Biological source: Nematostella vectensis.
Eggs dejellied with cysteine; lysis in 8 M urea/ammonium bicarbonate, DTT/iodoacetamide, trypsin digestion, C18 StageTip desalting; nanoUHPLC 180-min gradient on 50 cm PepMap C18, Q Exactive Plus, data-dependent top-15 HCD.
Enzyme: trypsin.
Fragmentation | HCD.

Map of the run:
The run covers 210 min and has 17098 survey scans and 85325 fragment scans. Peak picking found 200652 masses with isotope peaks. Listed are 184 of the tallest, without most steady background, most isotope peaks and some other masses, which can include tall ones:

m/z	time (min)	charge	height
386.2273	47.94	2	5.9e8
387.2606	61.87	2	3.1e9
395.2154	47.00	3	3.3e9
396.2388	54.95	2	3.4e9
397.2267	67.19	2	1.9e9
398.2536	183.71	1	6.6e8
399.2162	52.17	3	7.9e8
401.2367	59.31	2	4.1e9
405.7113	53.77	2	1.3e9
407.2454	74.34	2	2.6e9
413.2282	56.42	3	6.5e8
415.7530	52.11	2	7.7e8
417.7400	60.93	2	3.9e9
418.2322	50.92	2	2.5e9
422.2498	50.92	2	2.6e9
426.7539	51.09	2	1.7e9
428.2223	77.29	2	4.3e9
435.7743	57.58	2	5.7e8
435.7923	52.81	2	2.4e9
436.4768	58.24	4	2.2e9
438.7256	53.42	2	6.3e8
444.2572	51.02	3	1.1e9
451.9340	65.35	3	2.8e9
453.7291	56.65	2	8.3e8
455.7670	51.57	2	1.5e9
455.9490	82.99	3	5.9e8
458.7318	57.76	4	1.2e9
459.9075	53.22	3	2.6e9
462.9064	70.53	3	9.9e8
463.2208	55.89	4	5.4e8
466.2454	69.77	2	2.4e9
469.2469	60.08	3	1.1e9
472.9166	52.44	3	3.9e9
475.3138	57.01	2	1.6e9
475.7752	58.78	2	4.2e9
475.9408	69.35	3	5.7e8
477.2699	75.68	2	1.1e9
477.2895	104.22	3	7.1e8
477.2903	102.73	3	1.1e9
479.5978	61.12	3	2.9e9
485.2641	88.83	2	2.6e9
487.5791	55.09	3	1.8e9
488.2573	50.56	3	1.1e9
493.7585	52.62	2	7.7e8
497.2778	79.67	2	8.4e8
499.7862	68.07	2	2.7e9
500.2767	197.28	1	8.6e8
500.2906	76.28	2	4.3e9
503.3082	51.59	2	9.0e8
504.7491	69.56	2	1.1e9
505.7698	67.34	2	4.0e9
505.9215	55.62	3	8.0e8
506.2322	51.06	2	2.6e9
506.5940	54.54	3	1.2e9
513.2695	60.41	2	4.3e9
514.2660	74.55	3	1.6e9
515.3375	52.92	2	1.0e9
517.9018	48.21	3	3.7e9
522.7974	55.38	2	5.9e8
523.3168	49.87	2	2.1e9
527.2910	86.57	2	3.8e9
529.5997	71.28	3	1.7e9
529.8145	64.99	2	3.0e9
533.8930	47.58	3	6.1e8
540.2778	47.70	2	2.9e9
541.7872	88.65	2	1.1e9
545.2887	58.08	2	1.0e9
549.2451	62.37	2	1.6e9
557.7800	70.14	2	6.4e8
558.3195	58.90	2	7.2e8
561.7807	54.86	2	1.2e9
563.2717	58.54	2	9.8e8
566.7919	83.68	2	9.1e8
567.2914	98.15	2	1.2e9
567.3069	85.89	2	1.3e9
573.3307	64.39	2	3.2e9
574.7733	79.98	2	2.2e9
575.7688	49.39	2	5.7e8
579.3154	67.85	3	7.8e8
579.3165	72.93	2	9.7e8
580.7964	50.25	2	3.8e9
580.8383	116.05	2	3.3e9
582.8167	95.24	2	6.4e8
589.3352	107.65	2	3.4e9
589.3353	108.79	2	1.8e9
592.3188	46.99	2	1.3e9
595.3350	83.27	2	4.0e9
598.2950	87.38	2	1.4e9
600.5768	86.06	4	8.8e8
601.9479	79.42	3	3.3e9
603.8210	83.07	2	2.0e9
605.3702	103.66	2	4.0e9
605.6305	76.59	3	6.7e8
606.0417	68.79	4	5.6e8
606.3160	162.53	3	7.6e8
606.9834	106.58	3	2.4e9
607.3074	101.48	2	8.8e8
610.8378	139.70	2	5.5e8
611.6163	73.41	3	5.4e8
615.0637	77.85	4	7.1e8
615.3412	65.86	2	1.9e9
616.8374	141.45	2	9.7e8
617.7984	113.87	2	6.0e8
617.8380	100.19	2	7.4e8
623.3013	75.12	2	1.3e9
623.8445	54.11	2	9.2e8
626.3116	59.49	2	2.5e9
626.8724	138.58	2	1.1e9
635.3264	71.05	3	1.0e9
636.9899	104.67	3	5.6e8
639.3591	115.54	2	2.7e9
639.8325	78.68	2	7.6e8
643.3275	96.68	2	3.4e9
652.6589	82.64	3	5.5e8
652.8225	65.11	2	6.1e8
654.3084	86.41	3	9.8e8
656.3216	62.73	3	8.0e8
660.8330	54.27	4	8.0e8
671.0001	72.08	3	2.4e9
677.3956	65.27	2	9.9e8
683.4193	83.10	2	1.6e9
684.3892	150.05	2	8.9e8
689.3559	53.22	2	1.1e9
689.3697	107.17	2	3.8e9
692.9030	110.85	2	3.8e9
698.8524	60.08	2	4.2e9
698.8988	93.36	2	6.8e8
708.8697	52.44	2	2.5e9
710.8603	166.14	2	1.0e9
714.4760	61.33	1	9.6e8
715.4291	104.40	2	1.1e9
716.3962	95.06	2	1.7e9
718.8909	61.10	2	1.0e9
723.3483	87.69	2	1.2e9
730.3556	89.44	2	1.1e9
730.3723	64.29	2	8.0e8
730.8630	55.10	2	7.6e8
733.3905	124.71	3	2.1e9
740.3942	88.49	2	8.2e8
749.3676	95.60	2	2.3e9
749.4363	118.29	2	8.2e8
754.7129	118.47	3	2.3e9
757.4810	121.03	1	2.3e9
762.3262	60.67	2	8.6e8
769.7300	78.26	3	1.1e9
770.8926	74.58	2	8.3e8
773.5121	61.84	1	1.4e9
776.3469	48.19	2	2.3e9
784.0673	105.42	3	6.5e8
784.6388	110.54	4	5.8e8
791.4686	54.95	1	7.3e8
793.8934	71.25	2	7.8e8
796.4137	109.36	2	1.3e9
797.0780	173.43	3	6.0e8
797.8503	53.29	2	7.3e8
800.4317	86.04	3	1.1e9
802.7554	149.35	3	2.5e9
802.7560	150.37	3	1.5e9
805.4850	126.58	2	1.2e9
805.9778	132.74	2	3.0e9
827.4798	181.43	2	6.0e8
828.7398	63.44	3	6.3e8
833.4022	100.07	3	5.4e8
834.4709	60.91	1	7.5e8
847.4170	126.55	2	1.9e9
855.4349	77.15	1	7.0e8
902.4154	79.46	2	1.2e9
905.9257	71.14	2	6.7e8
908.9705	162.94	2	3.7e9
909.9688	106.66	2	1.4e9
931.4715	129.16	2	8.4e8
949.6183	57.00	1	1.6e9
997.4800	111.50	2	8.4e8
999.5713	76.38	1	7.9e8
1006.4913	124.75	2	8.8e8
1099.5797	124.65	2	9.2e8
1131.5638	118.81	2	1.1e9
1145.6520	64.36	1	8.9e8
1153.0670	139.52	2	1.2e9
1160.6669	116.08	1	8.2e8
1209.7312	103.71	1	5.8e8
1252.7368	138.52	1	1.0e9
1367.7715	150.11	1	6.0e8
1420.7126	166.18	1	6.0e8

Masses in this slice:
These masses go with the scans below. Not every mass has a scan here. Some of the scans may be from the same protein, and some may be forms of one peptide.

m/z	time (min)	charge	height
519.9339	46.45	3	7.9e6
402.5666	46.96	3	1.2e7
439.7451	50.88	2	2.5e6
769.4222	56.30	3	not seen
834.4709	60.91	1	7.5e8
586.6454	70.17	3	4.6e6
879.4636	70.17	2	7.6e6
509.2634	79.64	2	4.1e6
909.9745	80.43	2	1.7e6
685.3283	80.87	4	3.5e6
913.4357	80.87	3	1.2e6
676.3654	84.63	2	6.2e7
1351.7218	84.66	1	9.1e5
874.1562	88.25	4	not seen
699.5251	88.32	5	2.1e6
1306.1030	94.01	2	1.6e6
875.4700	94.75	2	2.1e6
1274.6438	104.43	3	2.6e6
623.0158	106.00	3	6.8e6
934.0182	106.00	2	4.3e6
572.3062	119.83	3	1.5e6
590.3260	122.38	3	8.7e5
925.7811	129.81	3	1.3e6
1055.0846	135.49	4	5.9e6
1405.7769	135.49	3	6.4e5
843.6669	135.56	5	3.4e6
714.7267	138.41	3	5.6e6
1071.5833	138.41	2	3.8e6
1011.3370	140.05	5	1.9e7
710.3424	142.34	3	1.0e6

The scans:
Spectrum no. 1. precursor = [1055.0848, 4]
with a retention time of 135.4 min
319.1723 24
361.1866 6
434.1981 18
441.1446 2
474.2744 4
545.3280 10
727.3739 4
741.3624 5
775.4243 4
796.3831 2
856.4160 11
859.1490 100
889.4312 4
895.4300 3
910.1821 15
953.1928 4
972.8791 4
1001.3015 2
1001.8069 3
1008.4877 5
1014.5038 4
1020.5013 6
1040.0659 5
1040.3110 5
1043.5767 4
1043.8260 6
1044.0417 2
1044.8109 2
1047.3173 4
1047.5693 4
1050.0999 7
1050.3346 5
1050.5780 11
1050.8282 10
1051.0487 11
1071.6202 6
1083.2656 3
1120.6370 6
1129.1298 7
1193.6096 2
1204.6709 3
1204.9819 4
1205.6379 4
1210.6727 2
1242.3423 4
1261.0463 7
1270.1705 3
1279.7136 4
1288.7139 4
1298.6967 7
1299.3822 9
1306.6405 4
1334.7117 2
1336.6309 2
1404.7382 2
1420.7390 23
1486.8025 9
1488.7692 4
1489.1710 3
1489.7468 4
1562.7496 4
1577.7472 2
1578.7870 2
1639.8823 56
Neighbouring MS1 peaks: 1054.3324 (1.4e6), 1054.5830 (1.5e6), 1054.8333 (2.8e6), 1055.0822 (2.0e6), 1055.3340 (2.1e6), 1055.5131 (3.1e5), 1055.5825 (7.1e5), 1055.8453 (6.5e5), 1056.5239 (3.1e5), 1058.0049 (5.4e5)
Interpretation: NVFIIGATNRPDIIDPAILRPGRLDQLIYIPLPDDGSR as its M+3 isotope
Probability correct: 55%
Runners-up: NVFIIGATNRPDIIDPAILRPGRLDQ[Deamidated]LIYIPLPDDGSR as its M+2 isotope (5%); another sequence or form (40%)
Deamidation and a 13C precursor both add about 1 Da.
Assignments (first sequence): {"y(23)³⁺": 859.1490, "b(15)": 1639.8823, "y(3)": 319.1723, "y(4)": 434.1981, "b(25)³⁺": 910.1821, "y(8)": 856.4160, "b(35)³⁺": 1299.3822, "y(13)": 1486.8025, "b(34)³⁺": 1261.0463, "b(12)": 1298.6967, "b(3)": 361.1866, "y(7)-H2O": 741.3624, "y(26)³⁺": 972.8791, "y(28)³⁺": 1043.5767, "b(4)": 474.2744, "y(23)-NH3²⁺": 1279.7136}

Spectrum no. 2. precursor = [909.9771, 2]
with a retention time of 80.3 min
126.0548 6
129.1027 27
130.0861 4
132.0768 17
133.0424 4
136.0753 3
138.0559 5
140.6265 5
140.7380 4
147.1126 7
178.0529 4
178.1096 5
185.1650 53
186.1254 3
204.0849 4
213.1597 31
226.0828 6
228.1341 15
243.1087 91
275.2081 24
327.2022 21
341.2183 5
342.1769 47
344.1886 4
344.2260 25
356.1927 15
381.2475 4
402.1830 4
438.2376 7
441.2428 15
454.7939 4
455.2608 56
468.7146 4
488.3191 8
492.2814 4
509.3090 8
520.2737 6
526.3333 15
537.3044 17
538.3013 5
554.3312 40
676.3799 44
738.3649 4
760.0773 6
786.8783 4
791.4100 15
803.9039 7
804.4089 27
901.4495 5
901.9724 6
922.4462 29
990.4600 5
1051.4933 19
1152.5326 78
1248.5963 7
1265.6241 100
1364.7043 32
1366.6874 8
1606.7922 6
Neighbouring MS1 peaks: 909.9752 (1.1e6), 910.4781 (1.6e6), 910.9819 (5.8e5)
Interpretation: VINQVLTEMDGMNVKK
Probability correct: 99%
Assignments: {"y(11)": 1265.6241, "int. NQ": 243.1087, "y(10)": 1152.5326, "b(4)": 455.2608, "a(2)": 185.1650, "int. NQV": 342.1769, "y(6)": 676.3799, "b(5)": 554.3312, "y(12)": 1364.7043, "b(2)": 213.1597, "y(8)": 922.4462, "y(1)-H2O": 129.1027, "y(2)": 275.2081, "b(3)": 327.2022, "y(9)": 1051.4933, "b(5)-NH3": 537.3044, "a(5)": 526.3333, "int. INQ": 356.1927, "int. IN": 228.1341, "y(7)": 791.4100, "y(4)": 488.3191, "y(14)²⁺": 803.9039, "b(4)-NH3": 438.2376, "y(1)": 147.1126, "y(11)-NH3": 1248.5963, "y(14)": 1606.7922, "int. QVL": 341.2183, "y(1)-NH3": 130.0861, "int. GMNV": 402.1830, "y(13)-NH3²⁺": 738.3649}

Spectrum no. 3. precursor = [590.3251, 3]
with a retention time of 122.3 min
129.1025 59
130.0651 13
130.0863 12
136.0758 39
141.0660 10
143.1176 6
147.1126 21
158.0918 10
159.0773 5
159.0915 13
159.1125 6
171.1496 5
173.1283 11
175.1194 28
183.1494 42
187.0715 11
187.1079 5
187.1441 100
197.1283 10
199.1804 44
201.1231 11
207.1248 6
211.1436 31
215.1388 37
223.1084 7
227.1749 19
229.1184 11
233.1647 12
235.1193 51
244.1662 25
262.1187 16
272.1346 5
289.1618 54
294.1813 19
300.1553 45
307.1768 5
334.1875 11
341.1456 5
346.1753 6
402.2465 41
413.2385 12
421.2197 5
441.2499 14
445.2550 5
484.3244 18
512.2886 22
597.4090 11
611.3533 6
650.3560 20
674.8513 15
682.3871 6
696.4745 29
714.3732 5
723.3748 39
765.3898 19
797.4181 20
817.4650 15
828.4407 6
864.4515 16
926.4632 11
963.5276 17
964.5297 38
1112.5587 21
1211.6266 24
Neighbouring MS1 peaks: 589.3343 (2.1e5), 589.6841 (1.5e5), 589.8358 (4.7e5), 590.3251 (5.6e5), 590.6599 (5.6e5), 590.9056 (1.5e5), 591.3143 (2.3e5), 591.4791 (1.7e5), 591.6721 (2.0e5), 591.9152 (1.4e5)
Interpretation: LPIPHVSVEDAVAFFK
Probability correct: 99%
Assignments: {"y(1)-H2O": 129.1025, "a(2)": 183.1494, "y(13)²⁺": 723.3748, "b(2)": 211.1436, "y(11)": 1211.6266, "y(4)": 512.2886, "y(1)": 147.1126, "y(10)": 1112.5587, "y(7)": 797.4181, "y(2)": 294.1813, "y(12)²⁺": 674.8513, "y(3)": 441.2499, "y(1)-NH3": 130.0863, "int. PHV": 334.1875, "y(8)": 926.4632, "y(5)": 611.3533, "y(6)": 682.3871, "y(15)²⁺": 828.4407, "int. PIPH": 445.2550, "y(13)-H2O²⁺": 714.3732, "int. PHVS": 421.2197}

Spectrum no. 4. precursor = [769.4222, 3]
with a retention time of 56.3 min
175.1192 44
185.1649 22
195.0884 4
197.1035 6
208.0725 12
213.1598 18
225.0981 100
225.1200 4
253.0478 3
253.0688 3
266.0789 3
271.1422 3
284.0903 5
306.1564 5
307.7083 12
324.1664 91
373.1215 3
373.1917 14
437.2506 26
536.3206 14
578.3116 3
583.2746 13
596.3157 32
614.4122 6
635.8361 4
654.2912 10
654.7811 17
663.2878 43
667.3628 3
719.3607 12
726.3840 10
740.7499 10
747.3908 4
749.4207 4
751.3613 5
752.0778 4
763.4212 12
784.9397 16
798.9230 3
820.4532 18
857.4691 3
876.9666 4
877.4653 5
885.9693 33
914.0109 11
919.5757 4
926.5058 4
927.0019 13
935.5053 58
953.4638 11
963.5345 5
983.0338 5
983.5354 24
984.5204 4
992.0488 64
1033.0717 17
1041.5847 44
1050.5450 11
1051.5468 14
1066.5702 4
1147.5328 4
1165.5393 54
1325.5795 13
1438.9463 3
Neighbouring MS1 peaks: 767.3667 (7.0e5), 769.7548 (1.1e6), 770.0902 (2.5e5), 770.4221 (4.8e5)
Interpretation: SHVIVMAATNRPNSVDVALRR
Probability correct: 90%
Assignments: {"b(2)": 225.0981, "b(3)": 324.1664, "y(18)²⁺": 992.0488, "y(17)²⁺": 935.5053, "y(1)": 175.1192, "y(19)²⁺": 1041.5847, "y(16)²⁺": 885.9693, "b(4)": 437.2506, "y(18)-NH3²⁺": 983.5354, "int. VI-CO": 185.1649, "y(15)²⁺": 820.4532, "int. VI": 213.1598, "y(19)-NH3²⁺": 1033.0717, "y(14)²⁺": 784.9397, "int. VMAA": 373.1917, "b(5)": 536.3206, "y(17)-NH3²⁺": 927.0019, "precursor-H2O³⁺": 763.4212, "y(5)²⁺": 307.7083, "a(2)": 197.1035, "y(5)": 614.4122, "y(18)-H2O²⁺": 983.0338, "b(3)-H2O": 306.1564, "y(16)-NH3²⁺": 877.4653, "b(20)²⁺": 1066.5702, "y(13)²⁺": 749.4207, "y(16)-H2O²⁺": 876.9666, "y(17)-H2O²⁺": 926.5058, "b(6)": 667.3628}

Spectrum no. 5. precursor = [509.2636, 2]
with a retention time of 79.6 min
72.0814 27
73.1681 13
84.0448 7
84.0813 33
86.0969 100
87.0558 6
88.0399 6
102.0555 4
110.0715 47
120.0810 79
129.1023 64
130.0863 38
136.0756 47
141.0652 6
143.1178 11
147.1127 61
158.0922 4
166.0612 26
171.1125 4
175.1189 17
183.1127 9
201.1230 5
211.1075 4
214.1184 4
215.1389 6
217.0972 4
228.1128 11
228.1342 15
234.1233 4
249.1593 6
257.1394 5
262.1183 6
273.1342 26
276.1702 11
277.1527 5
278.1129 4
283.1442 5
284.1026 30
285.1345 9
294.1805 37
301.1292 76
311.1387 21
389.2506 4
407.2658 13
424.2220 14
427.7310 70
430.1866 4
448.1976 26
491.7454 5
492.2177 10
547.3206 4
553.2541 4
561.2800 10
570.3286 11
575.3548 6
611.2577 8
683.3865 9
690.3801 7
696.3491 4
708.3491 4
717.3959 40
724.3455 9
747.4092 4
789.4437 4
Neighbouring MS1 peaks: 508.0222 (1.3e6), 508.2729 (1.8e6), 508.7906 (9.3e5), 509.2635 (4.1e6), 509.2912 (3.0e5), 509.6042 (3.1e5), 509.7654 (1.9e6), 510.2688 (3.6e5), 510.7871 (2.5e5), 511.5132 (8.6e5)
Interpretation: YHFYLFK
Probability correct: 99%
Assignments: {"L/I immonium": 86.0969, "F immonium": 120.0810, "b(2)": 301.1292, "y(6)²⁺": 427.7310, "y(1)-H2O": 129.1023, "y(1)": 147.1127, "H immonium": 110.0715, "Y immonium": 136.0756, "y(5)": 717.3959, "y(1)-NH3": 130.0863, "y(2)": 294.1805, "K-NH3 immonium": 84.0813, "b(3)": 448.1976, "a(2)": 273.1342, "int. FY": 311.1387, "int. FYL": 424.2220, "y(3)": 407.2658, "y(4)": 570.3286, "y(2)-H2O": 276.1702, "int. HFYL": 561.2800, "b(5)": 724.3455, "int. HF": 285.1345, "b(4)": 611.2577, "int. FY-CO": 283.1442, "y(2)-NH3": 277.1527, "int. HF-CO": 257.1394, "a(5)": 696.3491, "b(3)-H2O": 430.1866}

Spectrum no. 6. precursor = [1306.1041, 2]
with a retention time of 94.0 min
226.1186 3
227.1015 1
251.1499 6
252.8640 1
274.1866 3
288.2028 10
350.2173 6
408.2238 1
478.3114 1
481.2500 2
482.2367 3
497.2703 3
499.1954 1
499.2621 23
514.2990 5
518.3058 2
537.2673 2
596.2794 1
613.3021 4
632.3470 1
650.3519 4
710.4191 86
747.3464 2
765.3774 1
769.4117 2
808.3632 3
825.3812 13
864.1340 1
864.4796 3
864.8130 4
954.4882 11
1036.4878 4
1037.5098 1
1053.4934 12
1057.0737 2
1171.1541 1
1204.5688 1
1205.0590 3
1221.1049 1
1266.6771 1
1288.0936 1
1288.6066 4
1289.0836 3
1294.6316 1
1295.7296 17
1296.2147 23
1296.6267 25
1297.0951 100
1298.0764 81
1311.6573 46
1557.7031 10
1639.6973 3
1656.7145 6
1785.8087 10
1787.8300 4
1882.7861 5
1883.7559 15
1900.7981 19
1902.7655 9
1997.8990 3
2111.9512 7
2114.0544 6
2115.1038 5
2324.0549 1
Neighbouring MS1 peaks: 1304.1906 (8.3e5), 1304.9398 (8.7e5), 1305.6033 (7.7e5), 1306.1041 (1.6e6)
Interpretation: QRVDNPDLDMEVEDEDPVPEIR as its M+1 isotope
Probability correct: 90%
Assignments: {"precursor-NH3²⁺": 1297.0951, "y(6)": 710.4191, "b(4)": 499.2621, "b(16)": 1900.7981, "b(16)-NH3": 1883.7559, "b(7)": 825.3812, "b(9)": 1053.4934, "y(8)": 954.4882, "y(15)": 1785.8087, "y(2)": 288.2028, "y(13)": 1557.7031, "y(18)": 2111.9512, "b(14)": 1656.7145, "b(16)-H2O": 1882.7861, "y(4)": 514.2990, "b(5)": 613.3021, "b(14)-NH3": 1639.6973, "y(4)-NH3": 497.2703, "b(4)-NH3": 482.2367, "b(7)-NH3": 808.3632, "y(17)": 1997.8990, "b(4)-H2O": 481.2500, "b(5)-NH3": 596.2794, "int. PE": 227.1015}

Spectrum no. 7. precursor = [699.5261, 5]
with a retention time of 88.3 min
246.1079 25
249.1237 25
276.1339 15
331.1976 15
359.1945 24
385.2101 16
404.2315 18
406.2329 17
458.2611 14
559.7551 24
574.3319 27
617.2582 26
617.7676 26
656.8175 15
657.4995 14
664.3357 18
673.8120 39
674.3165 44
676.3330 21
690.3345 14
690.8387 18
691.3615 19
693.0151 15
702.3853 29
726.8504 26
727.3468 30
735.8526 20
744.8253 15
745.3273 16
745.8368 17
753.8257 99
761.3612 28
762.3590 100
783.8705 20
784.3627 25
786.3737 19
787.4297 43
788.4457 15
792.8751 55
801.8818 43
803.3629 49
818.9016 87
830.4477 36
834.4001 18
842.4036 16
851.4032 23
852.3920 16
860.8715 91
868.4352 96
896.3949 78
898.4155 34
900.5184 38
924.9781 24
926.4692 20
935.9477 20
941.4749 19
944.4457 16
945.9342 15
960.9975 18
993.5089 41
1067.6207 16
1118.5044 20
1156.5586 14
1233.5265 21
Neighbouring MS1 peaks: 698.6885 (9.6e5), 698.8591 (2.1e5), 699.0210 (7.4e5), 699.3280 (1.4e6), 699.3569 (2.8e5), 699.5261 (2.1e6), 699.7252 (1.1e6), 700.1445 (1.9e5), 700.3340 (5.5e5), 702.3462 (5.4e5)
Interpretation: EFGGGHIKDELFGTNVADVC[Carbamidomethyl]LDGYHSHMTSAK as its M+1 isotope
Probability correct: 90%
Assignments: {"y(7) iso1": 762.3590, "y(13)²⁺": 753.8257, "y(15)²⁺": 860.8715, "y(16)²⁺": 896.3949, "b(15)-H2O²⁺": 792.8751, "y(14)²⁺": 803.3629, "y(6)": 674.3165, "b(15)²⁺": 801.8818, "y(12)²⁺": 673.8120, "y(8)": 898.4155, "y(7)": 761.3612, "y(11)²⁺": 617.2582, "a(2)": 249.1237, "y(10)²⁺": 559.7551, "b(16)²⁺": 851.4032, "y(11)": 1233.5265, "b(18)-NH3²⁺": 935.9477, "y(10)": 1118.5044, "b(14)-H2O²⁺": 735.8526, "y(4)": 406.2329, "int. VADV": 385.2101, "y(13)-H2O²⁺ iso1": 745.3273, "b(16)-H2O²⁺": 842.4036, "b(18)²⁺": 944.4457, "y(17)²⁺": 945.9342, "y(13)-H2O²⁺": 744.8253, "b(12)-H2O²⁺": 656.8175}

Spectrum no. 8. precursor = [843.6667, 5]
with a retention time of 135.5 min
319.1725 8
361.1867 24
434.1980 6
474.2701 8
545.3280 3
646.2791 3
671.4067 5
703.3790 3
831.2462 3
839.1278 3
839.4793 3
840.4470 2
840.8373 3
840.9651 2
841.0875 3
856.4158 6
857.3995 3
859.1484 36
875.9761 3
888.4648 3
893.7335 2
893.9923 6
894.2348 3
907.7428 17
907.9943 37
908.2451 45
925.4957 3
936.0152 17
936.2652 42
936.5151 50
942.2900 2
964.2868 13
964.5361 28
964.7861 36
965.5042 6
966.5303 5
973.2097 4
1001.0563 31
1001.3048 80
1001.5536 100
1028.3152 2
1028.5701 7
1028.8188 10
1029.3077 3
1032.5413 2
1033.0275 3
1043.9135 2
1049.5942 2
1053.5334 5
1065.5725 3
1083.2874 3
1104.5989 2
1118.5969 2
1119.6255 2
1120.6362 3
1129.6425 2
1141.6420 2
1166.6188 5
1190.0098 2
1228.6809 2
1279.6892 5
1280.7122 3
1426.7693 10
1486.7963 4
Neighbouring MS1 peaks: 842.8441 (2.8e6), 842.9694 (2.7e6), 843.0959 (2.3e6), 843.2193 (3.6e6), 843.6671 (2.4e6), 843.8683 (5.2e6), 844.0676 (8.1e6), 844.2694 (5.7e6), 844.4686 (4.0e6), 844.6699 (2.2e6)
Interpretation: NVFIIGATNRPDIIDPAILRPGRLDQLIYIPLPDDGSR
Probability correct: 60%
Runners-up: another sequence or form (40%)
Assignments: {"y(23)³⁺": 859.1484, "b(3)": 361.1867, "y(16)²⁺": 936.0152, "b(4)": 474.2701, "y(3)": 319.1725, "y(8)": 856.4158, "y(4)": 434.1980, "b(11)-NH3": 1166.6188, "y(13)": 1486.7963, "y(6)": 646.2791}

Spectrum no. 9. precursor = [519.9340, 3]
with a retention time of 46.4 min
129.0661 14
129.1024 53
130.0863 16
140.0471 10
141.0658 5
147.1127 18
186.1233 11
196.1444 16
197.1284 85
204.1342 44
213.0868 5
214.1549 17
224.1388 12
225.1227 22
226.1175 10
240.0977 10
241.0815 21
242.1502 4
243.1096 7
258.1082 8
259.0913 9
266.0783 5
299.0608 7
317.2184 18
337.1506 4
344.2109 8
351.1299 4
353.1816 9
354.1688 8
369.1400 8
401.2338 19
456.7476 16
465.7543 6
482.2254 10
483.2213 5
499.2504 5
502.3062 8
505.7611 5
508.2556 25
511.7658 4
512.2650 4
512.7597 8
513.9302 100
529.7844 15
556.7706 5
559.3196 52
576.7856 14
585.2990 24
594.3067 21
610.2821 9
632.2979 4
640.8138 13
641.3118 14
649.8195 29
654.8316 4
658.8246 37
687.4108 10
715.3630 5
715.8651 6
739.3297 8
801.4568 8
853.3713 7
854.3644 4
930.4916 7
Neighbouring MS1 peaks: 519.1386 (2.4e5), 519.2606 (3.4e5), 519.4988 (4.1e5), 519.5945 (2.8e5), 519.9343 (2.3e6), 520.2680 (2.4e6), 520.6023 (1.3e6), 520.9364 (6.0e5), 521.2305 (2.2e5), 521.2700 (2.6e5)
Interpretation: QQLEEQQLVTEGR
Probability correct: 60%
Runners-up: RGVDEPLNESGISGK (5%); another sequence or form (35%)
More than one sequence is compatible with the scan.
Assignments (first sequence): {"precursor-H2O³⁺": 513.9302, "y(8)-H2O²⁺": 456.7476, "b(2)-NH3": 240.0977, "b(4)-NH3": 482.2254, "b(5)-H2O": 610.2821, "b(3)-NH3": 353.1816, "b(6)-NH3": 739.3297, "y(8)": 930.4916, "y(12)²⁺ iso1": 715.8651, "y(8)²⁺": 465.7543, "b(4)": 499.2504, "y(12)²⁺": 715.3630}

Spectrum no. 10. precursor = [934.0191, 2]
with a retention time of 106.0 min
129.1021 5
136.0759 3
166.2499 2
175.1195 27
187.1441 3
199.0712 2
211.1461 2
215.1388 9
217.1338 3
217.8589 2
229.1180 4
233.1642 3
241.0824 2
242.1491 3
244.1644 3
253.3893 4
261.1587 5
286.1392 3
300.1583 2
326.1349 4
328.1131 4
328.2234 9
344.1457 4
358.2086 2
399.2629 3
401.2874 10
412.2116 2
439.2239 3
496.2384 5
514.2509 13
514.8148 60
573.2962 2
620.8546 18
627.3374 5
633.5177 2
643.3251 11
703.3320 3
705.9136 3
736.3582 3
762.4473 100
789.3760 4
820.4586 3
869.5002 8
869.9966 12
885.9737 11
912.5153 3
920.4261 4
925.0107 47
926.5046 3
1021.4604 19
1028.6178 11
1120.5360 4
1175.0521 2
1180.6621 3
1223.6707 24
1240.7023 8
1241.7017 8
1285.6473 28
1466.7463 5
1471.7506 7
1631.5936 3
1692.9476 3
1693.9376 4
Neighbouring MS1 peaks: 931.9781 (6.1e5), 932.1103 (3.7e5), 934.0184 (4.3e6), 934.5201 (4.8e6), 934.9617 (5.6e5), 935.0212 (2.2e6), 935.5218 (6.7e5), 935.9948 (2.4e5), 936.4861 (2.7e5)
Interpretation: EVDIGIPDATGRLEILR
Probability correct: 99%
Assignments: {"y(14)²⁺": 762.4473, "y(9)²⁺": 514.8148, "precursor-H2O²⁺": 925.0107, "y(1)": 175.1195, "y(11)-NH3": 1223.6707, "y(11)²⁺": 620.8546, "b(5)": 514.2509, "y(16)²⁺ iso1": 869.9966, "y(9)": 1028.6178, "y(3)": 401.2874, "y(11) iso1": 1241.7017, "y(11)": 1240.7023, "y(16)²⁺": 869.5002, "b(14)": 1466.7463, "b(5)-H2O": 496.2384, "b(6)": 627.3374, "b(2)": 229.1180, "b(3)-H2O": 326.1349, "b(3)": 344.1457, "b(4)-H2O": 439.2239, "int. DIG": 286.1392, "y(13)²⁺": 705.9136, "int. IP": 211.1461}

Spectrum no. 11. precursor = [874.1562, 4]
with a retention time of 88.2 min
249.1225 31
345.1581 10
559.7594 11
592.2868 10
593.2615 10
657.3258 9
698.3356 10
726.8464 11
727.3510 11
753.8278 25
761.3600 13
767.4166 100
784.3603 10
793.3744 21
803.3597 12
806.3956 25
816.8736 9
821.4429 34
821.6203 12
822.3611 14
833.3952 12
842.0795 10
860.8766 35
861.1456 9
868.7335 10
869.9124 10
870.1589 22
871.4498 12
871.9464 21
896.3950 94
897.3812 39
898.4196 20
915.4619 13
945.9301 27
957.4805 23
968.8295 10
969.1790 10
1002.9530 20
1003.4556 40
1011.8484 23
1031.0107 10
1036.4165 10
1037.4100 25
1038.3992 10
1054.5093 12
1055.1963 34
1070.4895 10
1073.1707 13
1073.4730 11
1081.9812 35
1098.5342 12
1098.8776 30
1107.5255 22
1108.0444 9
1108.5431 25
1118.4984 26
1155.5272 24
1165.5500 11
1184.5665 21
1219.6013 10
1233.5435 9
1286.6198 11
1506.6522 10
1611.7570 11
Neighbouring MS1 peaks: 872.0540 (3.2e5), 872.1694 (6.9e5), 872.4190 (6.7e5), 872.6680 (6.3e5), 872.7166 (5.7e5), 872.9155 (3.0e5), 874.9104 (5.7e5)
Interpretation: EFGGGHIKDELFGTNVADVC[Carbamidomethyl]LDGYHSHMTSAK as its M+1 isotope
Probability correct: 90%
Assignments: {"y(16)²⁺": 896.3950, "y(18)²⁺ iso1": 1003.4556, "y(20)²⁺": 1081.9812, "y(15)²⁺": 860.8766, "a(2)": 249.1225, "y(17)²⁺": 945.9301, "y(10)": 1118.4984, "y(13)²⁺": 753.8278, "y(21)²⁺": 1155.5272, "b(15)-NH3²⁺": 793.3744, "y(8)": 898.4196, "y(18)²⁺": 1002.9530, "y(7)": 761.3600, "y(14)²⁺": 803.3597, "y(20)-NH3²⁺": 1073.4730, "y(10)²⁺": 559.7594, "b(11)-H2O": 1165.5500, "b(11)²⁺": 592.2868, "y(13)": 1506.6522, "b(7)": 698.3356, "b(10)": 1070.4895, "y(11)": 1233.5435}

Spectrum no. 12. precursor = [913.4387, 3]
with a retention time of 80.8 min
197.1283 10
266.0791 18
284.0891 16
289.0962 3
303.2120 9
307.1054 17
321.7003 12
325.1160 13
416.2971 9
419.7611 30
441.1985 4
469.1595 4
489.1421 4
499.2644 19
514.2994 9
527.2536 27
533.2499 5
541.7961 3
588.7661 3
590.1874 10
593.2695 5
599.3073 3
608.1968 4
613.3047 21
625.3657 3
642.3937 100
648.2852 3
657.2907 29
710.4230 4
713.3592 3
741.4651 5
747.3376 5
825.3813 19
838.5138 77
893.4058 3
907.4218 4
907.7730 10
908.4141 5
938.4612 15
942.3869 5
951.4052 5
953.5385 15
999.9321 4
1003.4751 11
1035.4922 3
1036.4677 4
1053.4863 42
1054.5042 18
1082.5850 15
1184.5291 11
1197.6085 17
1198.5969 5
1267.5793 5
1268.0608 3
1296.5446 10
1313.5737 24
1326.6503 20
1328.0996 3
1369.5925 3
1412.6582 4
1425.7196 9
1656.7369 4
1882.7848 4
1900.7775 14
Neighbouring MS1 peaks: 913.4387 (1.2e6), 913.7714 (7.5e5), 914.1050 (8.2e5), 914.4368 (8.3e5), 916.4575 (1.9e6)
Interpretation: QRVDNPDLDMEVEDEDPVPEIRK
Probability correct: 98%
Assignments: {"y(5)": 642.3937, "y(7)": 838.5138, "b(9)": 1053.4863, "y(7)²⁺": 419.7611, "b(11)²⁺": 657.2907, "b(9)²⁺": 527.2536, "b(11)": 1313.5737, "b(5)": 613.3047, "y(11)": 1326.6503, "b(4)": 499.2644, "b(7)": 825.3813, "y(18)-H2O²⁺": 1054.5042, "y(10)": 1197.6085, "b(8)": 938.4612, "y(9)": 1082.5850, "y(8)": 953.5385, "b(16)": 1900.7775, "y(5)²⁺": 321.7003, "b(10)": 1184.5291, "b(11)-NH3": 1296.5446, "int. PV": 197.1283, "precursor-NH3³⁺": 907.7730, "y(3)": 416.2971, "y(12)": 1425.7196, "y(2)": 303.2120, "y(6)": 741.4651, "b(16)-NH3²⁺": 942.3869, "b(14)": 1656.7369, "int. PDLD": 441.1985, "b(9)-NH3": 1036.4677, "precursor-H2O³⁺": 907.4218, "b(16)-H2O": 1882.7848, "int. EDED": 489.1421, "b(12)": 1412.6582, "y(5)-NH3": 625.3657, "y(9)²⁺": 541.7961, "y(12)²⁺": 713.3592, "y(10)²⁺": 599.3073, "b(9)-H2O": 1035.4922, "b(11)-H2O²⁺": 648.2852}

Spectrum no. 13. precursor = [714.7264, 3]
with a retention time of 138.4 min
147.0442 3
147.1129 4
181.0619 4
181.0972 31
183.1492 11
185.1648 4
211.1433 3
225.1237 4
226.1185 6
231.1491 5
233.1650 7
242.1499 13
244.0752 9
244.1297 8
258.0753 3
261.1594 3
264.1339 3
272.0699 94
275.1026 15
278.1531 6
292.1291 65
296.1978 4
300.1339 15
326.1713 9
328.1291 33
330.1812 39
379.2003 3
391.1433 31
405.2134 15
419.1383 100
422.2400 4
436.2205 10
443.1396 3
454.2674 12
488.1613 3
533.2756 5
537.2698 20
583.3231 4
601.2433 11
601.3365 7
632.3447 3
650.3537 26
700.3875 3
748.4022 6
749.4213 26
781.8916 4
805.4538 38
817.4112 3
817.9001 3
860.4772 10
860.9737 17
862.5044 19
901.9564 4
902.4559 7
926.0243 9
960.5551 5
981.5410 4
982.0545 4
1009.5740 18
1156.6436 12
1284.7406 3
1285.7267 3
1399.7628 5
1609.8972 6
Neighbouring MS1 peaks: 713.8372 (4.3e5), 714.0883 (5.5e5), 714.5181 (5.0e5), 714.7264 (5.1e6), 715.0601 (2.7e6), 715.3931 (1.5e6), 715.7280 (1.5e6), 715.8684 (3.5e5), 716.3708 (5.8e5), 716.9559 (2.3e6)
Interpretation: YQLQPIDKFFLVITGTMK
Probability correct: 99%
Assignments: {"b(2)": 292.1291, "y(14)²⁺": 805.4538, "y(3)-H2O²⁺": 181.0972, "y(6)": 650.3537, "y(7)": 749.4213, "y(5)": 537.2698, "y(8)": 862.5044, "y(9)": 1009.5740, "y(15)-NH3²⁺": 860.9737, "b(3)": 405.2134, "b(2)-NH3": 275.1026, "int. QL": 242.1499, "int. PIDK": 454.2674, "y(10)": 1156.6436, "int. PI-CO": 183.1492, "y(4)": 436.2205, "y(15)-H2O²⁺": 860.4772, "int. PID": 326.1713, "y(16)²⁺": 926.0243, "int. DK": 244.1297, "int. FL-CO": 233.1650, "int. PIDKF": 601.3365, "int. QP": 226.1185, "y(14)": 1609.8972, "int. PIDKFF": 748.4022, "y(2)": 278.1531, "b(4)": 533.2756, "y(12)": 1399.7628, "y(1)": 147.1129, "y(17)-NH3²⁺": 981.5410, "y(11)": 1284.7406, "int. FL": 261.1594, "y(12)²⁺": 700.3875, "y(6)-H2O": 632.3447, "a(2)": 264.1339, "int. PI": 211.1433, "y(3)": 379.2003}

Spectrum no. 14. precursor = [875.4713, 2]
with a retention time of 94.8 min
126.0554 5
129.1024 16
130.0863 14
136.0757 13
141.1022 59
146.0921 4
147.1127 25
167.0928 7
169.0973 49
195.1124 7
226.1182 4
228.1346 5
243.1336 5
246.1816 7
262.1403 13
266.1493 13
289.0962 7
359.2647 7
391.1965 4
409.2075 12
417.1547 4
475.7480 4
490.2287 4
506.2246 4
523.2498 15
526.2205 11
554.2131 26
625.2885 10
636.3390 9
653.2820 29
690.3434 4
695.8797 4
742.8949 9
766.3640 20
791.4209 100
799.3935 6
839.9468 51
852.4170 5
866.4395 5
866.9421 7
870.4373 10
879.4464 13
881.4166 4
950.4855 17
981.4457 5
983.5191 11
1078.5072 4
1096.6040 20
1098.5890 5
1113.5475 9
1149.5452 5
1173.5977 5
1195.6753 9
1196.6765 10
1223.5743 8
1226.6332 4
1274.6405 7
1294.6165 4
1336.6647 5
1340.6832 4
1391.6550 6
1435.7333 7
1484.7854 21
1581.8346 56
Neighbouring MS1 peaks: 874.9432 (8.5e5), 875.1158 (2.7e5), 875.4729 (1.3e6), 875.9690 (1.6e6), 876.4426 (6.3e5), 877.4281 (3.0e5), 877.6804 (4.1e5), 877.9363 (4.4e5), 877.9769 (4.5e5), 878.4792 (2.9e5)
Interpretation: APPPLTNEEAELELVK
Probability correct: 99%
Assignments: {"y(14)²⁺": 791.4209, "a(2)": 141.1022, "y(14)": 1581.8346, "y(15)²⁺": 839.9468, "b(2)": 169.0973, "y(1)": 147.1127, "y(13)": 1484.7854, "y(1)-H2O": 129.1024, "y(1)-NH3": 130.0863, "b(3)": 266.1493, "y(13)²⁺": 742.8949, "int. PP": 195.1124, "y(3)": 359.2647, "y(2)": 246.1816, "y(11)": 1274.6405, "b(13)": 1391.6550, "y(10)": 1173.5977, "b(11)": 1149.5452, "int. EL": 243.1336}

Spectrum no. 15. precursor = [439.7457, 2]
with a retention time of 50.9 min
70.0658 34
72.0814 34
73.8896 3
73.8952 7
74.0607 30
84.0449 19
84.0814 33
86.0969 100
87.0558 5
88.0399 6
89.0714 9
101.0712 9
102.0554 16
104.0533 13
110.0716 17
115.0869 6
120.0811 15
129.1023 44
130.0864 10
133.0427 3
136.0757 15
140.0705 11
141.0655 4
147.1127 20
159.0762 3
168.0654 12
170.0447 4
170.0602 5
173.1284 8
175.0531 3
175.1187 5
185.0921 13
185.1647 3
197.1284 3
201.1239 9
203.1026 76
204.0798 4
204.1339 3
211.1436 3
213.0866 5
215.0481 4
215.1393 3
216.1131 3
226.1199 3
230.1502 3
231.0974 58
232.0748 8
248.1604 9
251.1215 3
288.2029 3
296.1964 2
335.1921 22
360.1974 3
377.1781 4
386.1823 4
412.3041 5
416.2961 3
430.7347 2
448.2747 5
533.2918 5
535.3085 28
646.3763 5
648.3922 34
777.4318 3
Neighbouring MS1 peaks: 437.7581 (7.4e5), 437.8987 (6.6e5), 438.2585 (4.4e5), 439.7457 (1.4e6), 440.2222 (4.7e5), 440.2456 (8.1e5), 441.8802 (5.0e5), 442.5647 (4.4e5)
Interpretation: TEISISTK
Probability correct: 99%
Assignments: {"L/I immonium": 86.0969, "a(2)": 203.1026, "b(2)": 231.0974, "y(1)-H2O": 129.1023, "y(6)": 648.3922, "K-NH3 immonium": 84.0814, "a(1)": 74.0607, "y(5)": 535.3085, "y(3)": 335.1921, "y(1)": 147.1127, "E-H2O immonium": 84.0449, "E immonium": 102.0554, "y(1)-NH3": 130.0864, "y(2)": 248.1604, "int. IS": 201.1239, "int. IS-CO": 173.1284, "y(4)": 448.2747, "b(2)-H2O": 213.0866, "y(7)": 777.4318, "y(2)-H2O": 230.1502, "precursor-H2O²⁺": 430.7347}

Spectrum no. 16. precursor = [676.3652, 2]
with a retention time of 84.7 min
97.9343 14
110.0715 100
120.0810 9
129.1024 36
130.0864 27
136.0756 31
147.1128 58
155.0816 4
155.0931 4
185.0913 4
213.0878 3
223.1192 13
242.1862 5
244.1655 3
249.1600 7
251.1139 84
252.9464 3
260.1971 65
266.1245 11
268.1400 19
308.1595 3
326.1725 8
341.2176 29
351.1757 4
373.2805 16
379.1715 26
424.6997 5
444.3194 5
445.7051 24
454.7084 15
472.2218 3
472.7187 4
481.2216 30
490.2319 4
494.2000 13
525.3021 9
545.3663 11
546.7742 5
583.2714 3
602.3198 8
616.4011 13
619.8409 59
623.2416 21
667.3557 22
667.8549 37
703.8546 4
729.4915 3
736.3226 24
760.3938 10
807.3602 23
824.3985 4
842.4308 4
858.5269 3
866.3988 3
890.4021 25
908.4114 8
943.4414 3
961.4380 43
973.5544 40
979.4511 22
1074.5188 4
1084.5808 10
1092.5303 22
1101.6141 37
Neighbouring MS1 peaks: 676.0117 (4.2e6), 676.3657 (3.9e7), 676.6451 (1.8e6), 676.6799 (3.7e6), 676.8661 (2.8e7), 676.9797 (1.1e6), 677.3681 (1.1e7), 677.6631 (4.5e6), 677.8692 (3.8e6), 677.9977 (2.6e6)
Interpretation: [Acetyl]-AHQDELATAILK
Probability correct: 99%
Assignments: {"H immonium": 110.0715, "b(2)": 251.1139, "y(2)": 260.1971, "y(11)²⁺": 619.8409, "y(1)": 147.1128, "b(9)-H2O": 961.4380, "y(9)": 973.5544, "precursor-NH3²⁺": 667.8549, "y(10)": 1101.6141, "y(1)-H2O": 129.1024, "b(9)-H2O²⁺": 481.2216, "y(1)-NH3": 130.0864, "b(3)": 379.1715, "b(8)-H2O": 890.4021, "b(6)": 736.3226, "b(8)-H2O²⁺": 445.7051, "b(7)": 807.3602, "precursor-H2O²⁺": 667.3557, "b(9)": 979.4511, "b(10)": 1092.5303, "b(5)": 623.2416, "y(3)": 373.2805, "b(8)²⁺": 454.7084, "b(4)": 494.2000, "a(2)": 223.1192, "y(6)": 616.4011, "y(5)": 545.3663, "int. HQ": 266.1245, "y(10)-NH3": 1084.5808, "b(8)": 908.4114, "y(2)-H2O": 242.1862, "y(4)": 444.3194, "b(10)²⁺": 546.7742, "b(9)²⁺": 490.2319, "a(3)": 351.1757, "b(10)-H2O": 1074.5188, "y(8)": 858.5269, "y(7)": 729.4915}

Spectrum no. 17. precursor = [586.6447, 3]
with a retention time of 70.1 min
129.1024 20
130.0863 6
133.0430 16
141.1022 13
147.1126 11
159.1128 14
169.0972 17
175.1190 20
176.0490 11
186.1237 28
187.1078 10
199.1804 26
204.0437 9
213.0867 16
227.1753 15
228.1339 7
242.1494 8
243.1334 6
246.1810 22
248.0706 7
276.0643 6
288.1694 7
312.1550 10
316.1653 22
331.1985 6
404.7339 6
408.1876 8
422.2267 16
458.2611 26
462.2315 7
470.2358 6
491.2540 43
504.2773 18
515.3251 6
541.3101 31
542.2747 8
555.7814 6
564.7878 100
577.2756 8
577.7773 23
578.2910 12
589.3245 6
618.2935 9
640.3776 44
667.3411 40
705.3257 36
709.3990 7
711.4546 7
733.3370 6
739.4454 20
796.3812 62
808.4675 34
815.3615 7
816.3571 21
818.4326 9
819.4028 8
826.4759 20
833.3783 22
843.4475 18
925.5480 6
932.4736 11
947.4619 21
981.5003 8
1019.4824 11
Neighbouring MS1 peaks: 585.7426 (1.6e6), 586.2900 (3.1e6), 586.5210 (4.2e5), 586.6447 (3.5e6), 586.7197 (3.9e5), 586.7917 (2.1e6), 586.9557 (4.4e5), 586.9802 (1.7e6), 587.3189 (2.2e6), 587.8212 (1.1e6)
Interpretation: VRLGDVVSVQSC[Carbamidomethyl]PDVK
Probability correct: 99%
Assignments: {"b(6)": 640.3776, "y(6)": 705.3257, "b(8)-H2O": 808.4675, "b(5)": 541.3101, "y(4)": 458.2611, "y(7)": 833.3783, "y(2)": 246.1810, "y(7)-NH3": 816.3571, "b(7)": 739.4454, "y(1)-H2O": 129.1024, "b(8)": 826.4759, "C(cam) immonium": 133.0430, "y(9)": 1019.4824, "y(1)": 147.1126, "int. PDV": 312.1550, "y(5)": 618.2935, "y(7)-H2O²⁺": 408.1876, "a(7)": 711.4546, "b(8)-H2O²⁺": 404.7339, "b(9)": 925.5480, "y(1)-NH3": 130.0863}

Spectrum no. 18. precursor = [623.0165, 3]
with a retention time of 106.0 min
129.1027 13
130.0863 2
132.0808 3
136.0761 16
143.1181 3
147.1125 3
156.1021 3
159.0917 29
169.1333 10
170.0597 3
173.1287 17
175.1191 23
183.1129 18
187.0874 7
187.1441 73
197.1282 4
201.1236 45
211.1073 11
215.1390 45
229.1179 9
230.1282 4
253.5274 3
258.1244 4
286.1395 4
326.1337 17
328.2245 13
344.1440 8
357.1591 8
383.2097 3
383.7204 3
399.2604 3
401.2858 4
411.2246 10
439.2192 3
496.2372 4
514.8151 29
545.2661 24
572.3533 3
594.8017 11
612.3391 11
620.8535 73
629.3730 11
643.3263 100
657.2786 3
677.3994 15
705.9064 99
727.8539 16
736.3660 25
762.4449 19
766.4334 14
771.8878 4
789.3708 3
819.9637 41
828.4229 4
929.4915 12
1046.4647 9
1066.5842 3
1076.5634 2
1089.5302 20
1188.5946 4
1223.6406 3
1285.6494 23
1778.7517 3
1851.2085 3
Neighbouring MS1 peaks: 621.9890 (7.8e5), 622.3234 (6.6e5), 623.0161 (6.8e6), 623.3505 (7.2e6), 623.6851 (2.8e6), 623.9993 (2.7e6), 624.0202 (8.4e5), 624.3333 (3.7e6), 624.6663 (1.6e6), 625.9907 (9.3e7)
The same neutral mass as scan 10, in a different charge state and at about the same time. Shared peaks include scan 10's b(2), b(3), y(1), y(3), y(9)²⁺, y(11)²⁺, y(13)²⁺ and y(14)²⁺.
Interpretation: EVDIGIPDATGRLEILR
Probability correct: 99%
Assignments: {"y(13)²⁺": 705.9064, "y(11)²⁺": 620.8535, "a(2)": 201.1236, "y(15)²⁺": 819.9637, "y(9)²⁺": 514.8151, "y(1)": 175.1191, "y(14)²⁺": 762.4449, "b(3)-H2O": 326.1337, "y(12)²⁺": 677.3994, "b(2)-H2O": 211.1073, "y(11)-NH3²⁺": 612.3391, "b(2)": 229.1179, "b(3)": 344.1440, "y(3)": 401.2858, "b(5)-H2O": 496.2372, "int. DIG": 286.1395, "b(4)-H2O": 439.2192}

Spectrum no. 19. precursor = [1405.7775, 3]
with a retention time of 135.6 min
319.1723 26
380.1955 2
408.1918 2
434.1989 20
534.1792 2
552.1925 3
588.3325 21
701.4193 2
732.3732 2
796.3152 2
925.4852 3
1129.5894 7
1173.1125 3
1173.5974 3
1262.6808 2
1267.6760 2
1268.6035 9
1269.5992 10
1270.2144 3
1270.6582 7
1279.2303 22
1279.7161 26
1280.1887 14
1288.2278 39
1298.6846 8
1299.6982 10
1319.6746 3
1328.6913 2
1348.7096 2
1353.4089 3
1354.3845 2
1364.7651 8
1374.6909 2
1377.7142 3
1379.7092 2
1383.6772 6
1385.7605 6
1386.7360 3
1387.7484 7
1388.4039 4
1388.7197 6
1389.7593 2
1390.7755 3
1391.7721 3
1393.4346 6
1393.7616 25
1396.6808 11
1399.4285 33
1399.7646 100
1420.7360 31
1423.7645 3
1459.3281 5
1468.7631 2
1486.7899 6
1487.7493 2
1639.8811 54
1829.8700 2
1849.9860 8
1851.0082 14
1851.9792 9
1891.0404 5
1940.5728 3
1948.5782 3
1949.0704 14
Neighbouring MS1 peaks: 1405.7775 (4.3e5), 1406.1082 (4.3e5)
Interpretation: NVFIIGATNRPDIIDPAILRPGRLDQLIYIPLPDDGSR as its M+1 isotope
Probability correct: 60%
Runners-up: another sequence or form (40%)
Assignments: {"precursor-NH3³⁺": 1399.7646, "b(15)": 1639.8811, "y(23)²⁺": 1288.2278, "precursor-H2O³⁺": 1399.4285, "y(3)": 319.1723, "y(23)-NH3²⁺": 1279.7161, "b(13)-H2O": 1393.7616, "y(4)": 434.1989, "b(35)²⁺ iso1": 1949.0704, "b(12) iso1": 1299.6982, "b(25)²⁺": 1364.7651, "b(12)": 1298.6846, "y(13)": 1486.7899, "b(35)²⁺": 1948.5782}

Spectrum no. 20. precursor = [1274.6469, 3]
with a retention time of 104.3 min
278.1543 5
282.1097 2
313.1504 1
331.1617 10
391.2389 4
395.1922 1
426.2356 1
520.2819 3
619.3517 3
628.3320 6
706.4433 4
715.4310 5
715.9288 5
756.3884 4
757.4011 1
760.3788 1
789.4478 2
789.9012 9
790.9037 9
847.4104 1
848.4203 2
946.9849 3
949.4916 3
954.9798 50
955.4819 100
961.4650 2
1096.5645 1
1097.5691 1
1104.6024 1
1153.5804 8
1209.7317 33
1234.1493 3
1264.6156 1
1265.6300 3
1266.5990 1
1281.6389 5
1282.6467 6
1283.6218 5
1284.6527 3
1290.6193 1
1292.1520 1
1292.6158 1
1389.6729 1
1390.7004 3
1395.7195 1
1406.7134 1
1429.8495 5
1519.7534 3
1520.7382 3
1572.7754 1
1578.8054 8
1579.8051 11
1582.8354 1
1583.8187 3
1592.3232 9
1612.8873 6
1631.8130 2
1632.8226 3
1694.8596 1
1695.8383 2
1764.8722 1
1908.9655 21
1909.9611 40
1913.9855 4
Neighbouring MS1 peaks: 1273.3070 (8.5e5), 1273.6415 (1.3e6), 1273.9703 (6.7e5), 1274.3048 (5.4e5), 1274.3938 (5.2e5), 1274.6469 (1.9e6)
Interpretation: unidentified

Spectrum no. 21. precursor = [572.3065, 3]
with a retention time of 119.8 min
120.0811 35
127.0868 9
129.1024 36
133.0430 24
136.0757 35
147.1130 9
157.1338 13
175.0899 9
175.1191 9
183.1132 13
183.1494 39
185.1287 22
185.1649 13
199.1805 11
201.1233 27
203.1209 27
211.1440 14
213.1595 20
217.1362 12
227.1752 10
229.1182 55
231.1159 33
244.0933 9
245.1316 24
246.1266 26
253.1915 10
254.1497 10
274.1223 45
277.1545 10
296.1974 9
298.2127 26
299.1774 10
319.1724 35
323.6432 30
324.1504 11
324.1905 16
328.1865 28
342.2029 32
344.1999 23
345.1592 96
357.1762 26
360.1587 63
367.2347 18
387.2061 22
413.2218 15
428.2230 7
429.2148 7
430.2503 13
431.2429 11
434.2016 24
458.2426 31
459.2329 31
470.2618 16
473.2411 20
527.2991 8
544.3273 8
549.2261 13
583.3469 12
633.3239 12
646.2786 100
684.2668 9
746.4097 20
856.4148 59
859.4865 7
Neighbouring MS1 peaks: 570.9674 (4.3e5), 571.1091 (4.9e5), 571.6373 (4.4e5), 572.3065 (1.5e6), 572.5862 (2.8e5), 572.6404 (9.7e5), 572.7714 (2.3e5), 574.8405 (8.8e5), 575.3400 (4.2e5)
Interpretation: LDQLIYIPLPDDGSR
Probability correct: 99%
Assignments: {"y(6)": 646.2786, "y(8)": 856.4148, "b(2)": 229.1182, "Y immonium": 136.0757, "y(3)": 319.1724, "y(6)²⁺": 323.6432, "a(2)": 201.1233, "b(3)": 357.1762, "y(4)": 434.2016, "b(6)": 746.4097, "b(4)": 470.2618, "y(5)": 549.2261, "b(5)": 583.3469, "y(1)": 175.1191, "b(7)": 859.4865}

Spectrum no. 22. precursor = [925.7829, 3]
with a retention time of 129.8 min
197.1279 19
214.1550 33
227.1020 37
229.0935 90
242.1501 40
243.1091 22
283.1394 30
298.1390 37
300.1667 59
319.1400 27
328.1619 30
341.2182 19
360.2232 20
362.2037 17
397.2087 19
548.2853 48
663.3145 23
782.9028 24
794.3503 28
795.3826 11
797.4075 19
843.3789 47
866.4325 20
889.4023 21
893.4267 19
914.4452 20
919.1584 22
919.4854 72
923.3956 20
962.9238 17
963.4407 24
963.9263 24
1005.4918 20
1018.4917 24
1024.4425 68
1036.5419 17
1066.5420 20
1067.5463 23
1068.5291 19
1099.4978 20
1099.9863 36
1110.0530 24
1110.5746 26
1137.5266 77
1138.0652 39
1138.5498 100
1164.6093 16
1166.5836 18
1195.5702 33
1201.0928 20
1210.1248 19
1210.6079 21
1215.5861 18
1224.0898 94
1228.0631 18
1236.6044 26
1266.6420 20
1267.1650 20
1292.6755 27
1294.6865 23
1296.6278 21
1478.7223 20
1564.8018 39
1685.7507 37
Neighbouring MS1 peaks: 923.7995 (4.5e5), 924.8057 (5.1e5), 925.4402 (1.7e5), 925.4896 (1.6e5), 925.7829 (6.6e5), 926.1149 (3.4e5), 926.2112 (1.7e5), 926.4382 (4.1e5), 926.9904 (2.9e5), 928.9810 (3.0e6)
Interpretation: GGNVGDGGGAADRVINQVLTEMDGMNVK as its M+1 isotope
Probability correct: 90%
Assignments: {"y(24)²⁺": 1224.0898, "b(3)": 229.0935, "y(10)": 1137.5266, "y(9)": 1024.4425, "a(4)": 300.1667, "y(5)": 548.2853, "y(22)²⁺": 1138.0652, "y(23)²⁺": 1195.5702, "b(4)": 328.1619, "y(7)": 794.3503, "y(11)": 1236.6044, "y(6)": 663.3145, "int. GGGA": 243.1091, "b(15)": 1296.6278, "y(8)": 923.3956, "y(3)": 360.2232, "int. QVL": 341.2182, "y(24)-NH3²⁺": 1215.5861}

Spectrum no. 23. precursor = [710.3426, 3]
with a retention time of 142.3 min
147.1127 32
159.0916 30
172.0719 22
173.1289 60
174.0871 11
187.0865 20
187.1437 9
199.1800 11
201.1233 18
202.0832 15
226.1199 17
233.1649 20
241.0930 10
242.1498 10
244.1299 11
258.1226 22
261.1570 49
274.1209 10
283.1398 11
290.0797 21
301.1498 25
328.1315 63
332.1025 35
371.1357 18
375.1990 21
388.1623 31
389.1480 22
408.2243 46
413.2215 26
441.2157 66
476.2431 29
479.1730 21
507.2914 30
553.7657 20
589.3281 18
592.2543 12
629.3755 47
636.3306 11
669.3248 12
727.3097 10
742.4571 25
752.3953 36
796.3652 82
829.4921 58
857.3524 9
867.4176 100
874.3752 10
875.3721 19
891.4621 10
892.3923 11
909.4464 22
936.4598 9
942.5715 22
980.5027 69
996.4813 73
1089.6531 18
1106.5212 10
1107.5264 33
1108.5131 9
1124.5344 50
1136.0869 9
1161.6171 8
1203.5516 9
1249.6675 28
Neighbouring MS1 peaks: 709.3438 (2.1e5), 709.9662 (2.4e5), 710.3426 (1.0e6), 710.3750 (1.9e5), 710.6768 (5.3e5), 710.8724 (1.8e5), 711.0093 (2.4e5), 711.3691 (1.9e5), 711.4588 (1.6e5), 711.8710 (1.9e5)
Interpretation: NSVNGSWFIQSIC[Carbamidomethyl]EVFNK
Probability correct: 99%
Assignments: {"y(6)": 796.3652, "y(8)": 996.4813, "y(9)": 1124.5344, "y(2)": 261.1570, "y(3)": 408.2243, "y(1)": 147.1127, "W immonium": 159.0916, "y(4)": 507.2914, "b(3)": 301.1498, "int. C[Carbamidomethyl]EV": 389.1480, "y(7)": 909.4464, "y(9)-H2O²⁺": 553.7657, "b(8)-NH3": 875.3721, "int. C[Carbamidomethyl]EV-H2O": 371.1357, "b(2)": 202.0832, "b(8)": 892.3923, "y(2)-NH3": 244.1299, "y(5)": 636.3306, "a(2)": 174.0871, "b(3)-H2O": 283.1398, "y(9)-H2O": 1106.5212, "b(7)-H2O": 727.3097, "b(8)-H2O": 874.3752, "b(11)-NH3": 1203.5516}

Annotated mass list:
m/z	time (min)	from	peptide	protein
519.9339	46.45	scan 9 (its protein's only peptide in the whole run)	QQLEEQQLVTEGR (uncertain)	Flagellar hook-length control protein-like C-terminal domain-containing protein (A8DWL1), if the peptide is right (rests on one peptide)
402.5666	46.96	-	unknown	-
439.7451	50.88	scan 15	TEISISTK	ADF-H domain-containing protein (A7RT59)
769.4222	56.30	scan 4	SHVIVMAATNRPNSVDVALRR	vesicle-fusing ATPase (A7SJ61)
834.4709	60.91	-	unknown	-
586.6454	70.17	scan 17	VRLGDVVSVQSC[Carbamidomethyl]PDVK	vesicle-fusing ATPase (A7SJ61)
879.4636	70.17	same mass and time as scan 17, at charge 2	VRLGDVVSVQSC[Carbamidomethyl]PDVK	vesicle-fusing ATPase (A7SJ61)
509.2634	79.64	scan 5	YHFYLFK	ADF-H domain-containing protein (A7RT59)
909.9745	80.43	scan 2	VINQVLTEMDGMNVKK	vesicle-fusing ATPase (A7SJ61)
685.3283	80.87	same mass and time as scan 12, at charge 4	QRVDNPDLDMEVEDEDPVPEIRK	vesicle-fusing ATPase (A7SJ61)
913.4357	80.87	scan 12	QRVDNPDLDMEVEDEDPVPEIRK	vesicle-fusing ATPase (A7SJ61)
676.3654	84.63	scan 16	[Acetyl]-AHQDELATAILK	vesicle-fusing ATPase (A7SJ61)
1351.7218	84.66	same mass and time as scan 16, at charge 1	[Acetyl]-AHQDELATAILK	vesicle-fusing ATPase (A7SJ61)
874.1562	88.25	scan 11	EFGGGHIKDELFGTNVADVC[Carbamidomethyl]LDGYHSHMTSAK as its M+1 isotope	ADF-H domain-containing protein (A7RT59)
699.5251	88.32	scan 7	EFGGGHIKDELFGTNVADVC[Carbamidomethyl]LDGYHSHMTSAK as its M+1 isotope	ADF-H domain-containing protein (A7RT59)
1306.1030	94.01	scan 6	QRVDNPDLDMEVEDEDPVPEIR as its M+1 isotope	vesicle-fusing ATPase (A7SJ61)
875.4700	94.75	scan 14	APPPLTNEEAELELVK	ADF-H domain-containing protein (A7RT59)
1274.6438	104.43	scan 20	unknown	-
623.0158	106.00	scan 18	EVDIGIPDATGRLEILR	vesicle-fusing ATPase (A7SJ61)
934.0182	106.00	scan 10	EVDIGIPDATGRLEILR	vesicle-fusing ATPase (A7SJ61)
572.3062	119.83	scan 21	LDQLIYIPLPDDGSR	vesicle-fusing ATPase (A7SJ61)
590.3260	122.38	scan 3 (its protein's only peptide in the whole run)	LPIPHVSVEDAVAFFK	Kinetochore protein Nuf2 (A7SGF2) (rests on one peptide)
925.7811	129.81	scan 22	GGNVGDGGGAADRVINQVLTEMDGMNVK as its M+1 isotope	vesicle-fusing ATPase (A7SJ61)
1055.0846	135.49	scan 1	NVFIIGATNRPDIIDPAILRPGRLDQLIYIPLPDDGSR as its M+3 isotope (uncertain)	vesicle-fusing ATPase (A7SJ61), if the peptide is right
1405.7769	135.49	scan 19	NVFIIGATNRPDIIDPAILRPGRLDQLIYIPLPDDGSR as its M+1 isotope (uncertain)	vesicle-fusing ATPase (A7SJ61), if the peptide is right
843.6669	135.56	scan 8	NVFIIGATNRPDIIDPAILRPGRLDQLIYIPLPDDGSR (uncertain)	vesicle-fusing ATPase (A7SJ61), if the peptide is right
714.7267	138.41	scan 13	YQLQPIDKFFLVITGTMK	Uncharacterized protein (A7SJR7)
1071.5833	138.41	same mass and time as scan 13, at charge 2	YQLQPIDKFFLVITGTMK	Uncharacterized protein (A7SJR7)
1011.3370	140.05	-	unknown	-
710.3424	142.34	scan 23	NSVNGSWFIQSIC[Carbamidomethyl]EVFNK	Caspase-3 (A7S364)

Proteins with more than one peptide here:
- Scans 2, 4, 6, 10, 12, 16, 17, 18, 21 and 22: 9 peptides of vesicle-fusing ATPase (NEMVEDRAFT_v1g190325, A7SJ61). These scans cover residues 2-13, 89-104, 334-354, 361-377, 582-610, 634-648 and 707-729 of its 807 residues. Scans 1, 8 and 19 may belong here too.
- Scans 5, 7, 11, 14 and 15: 4 peptides of ADF-H domain-containing protein (NEMVEDRAFT_v1g181605, A7RT59). These scans cover residues 111-158, 165-172 and 238-244 of its 348 residues.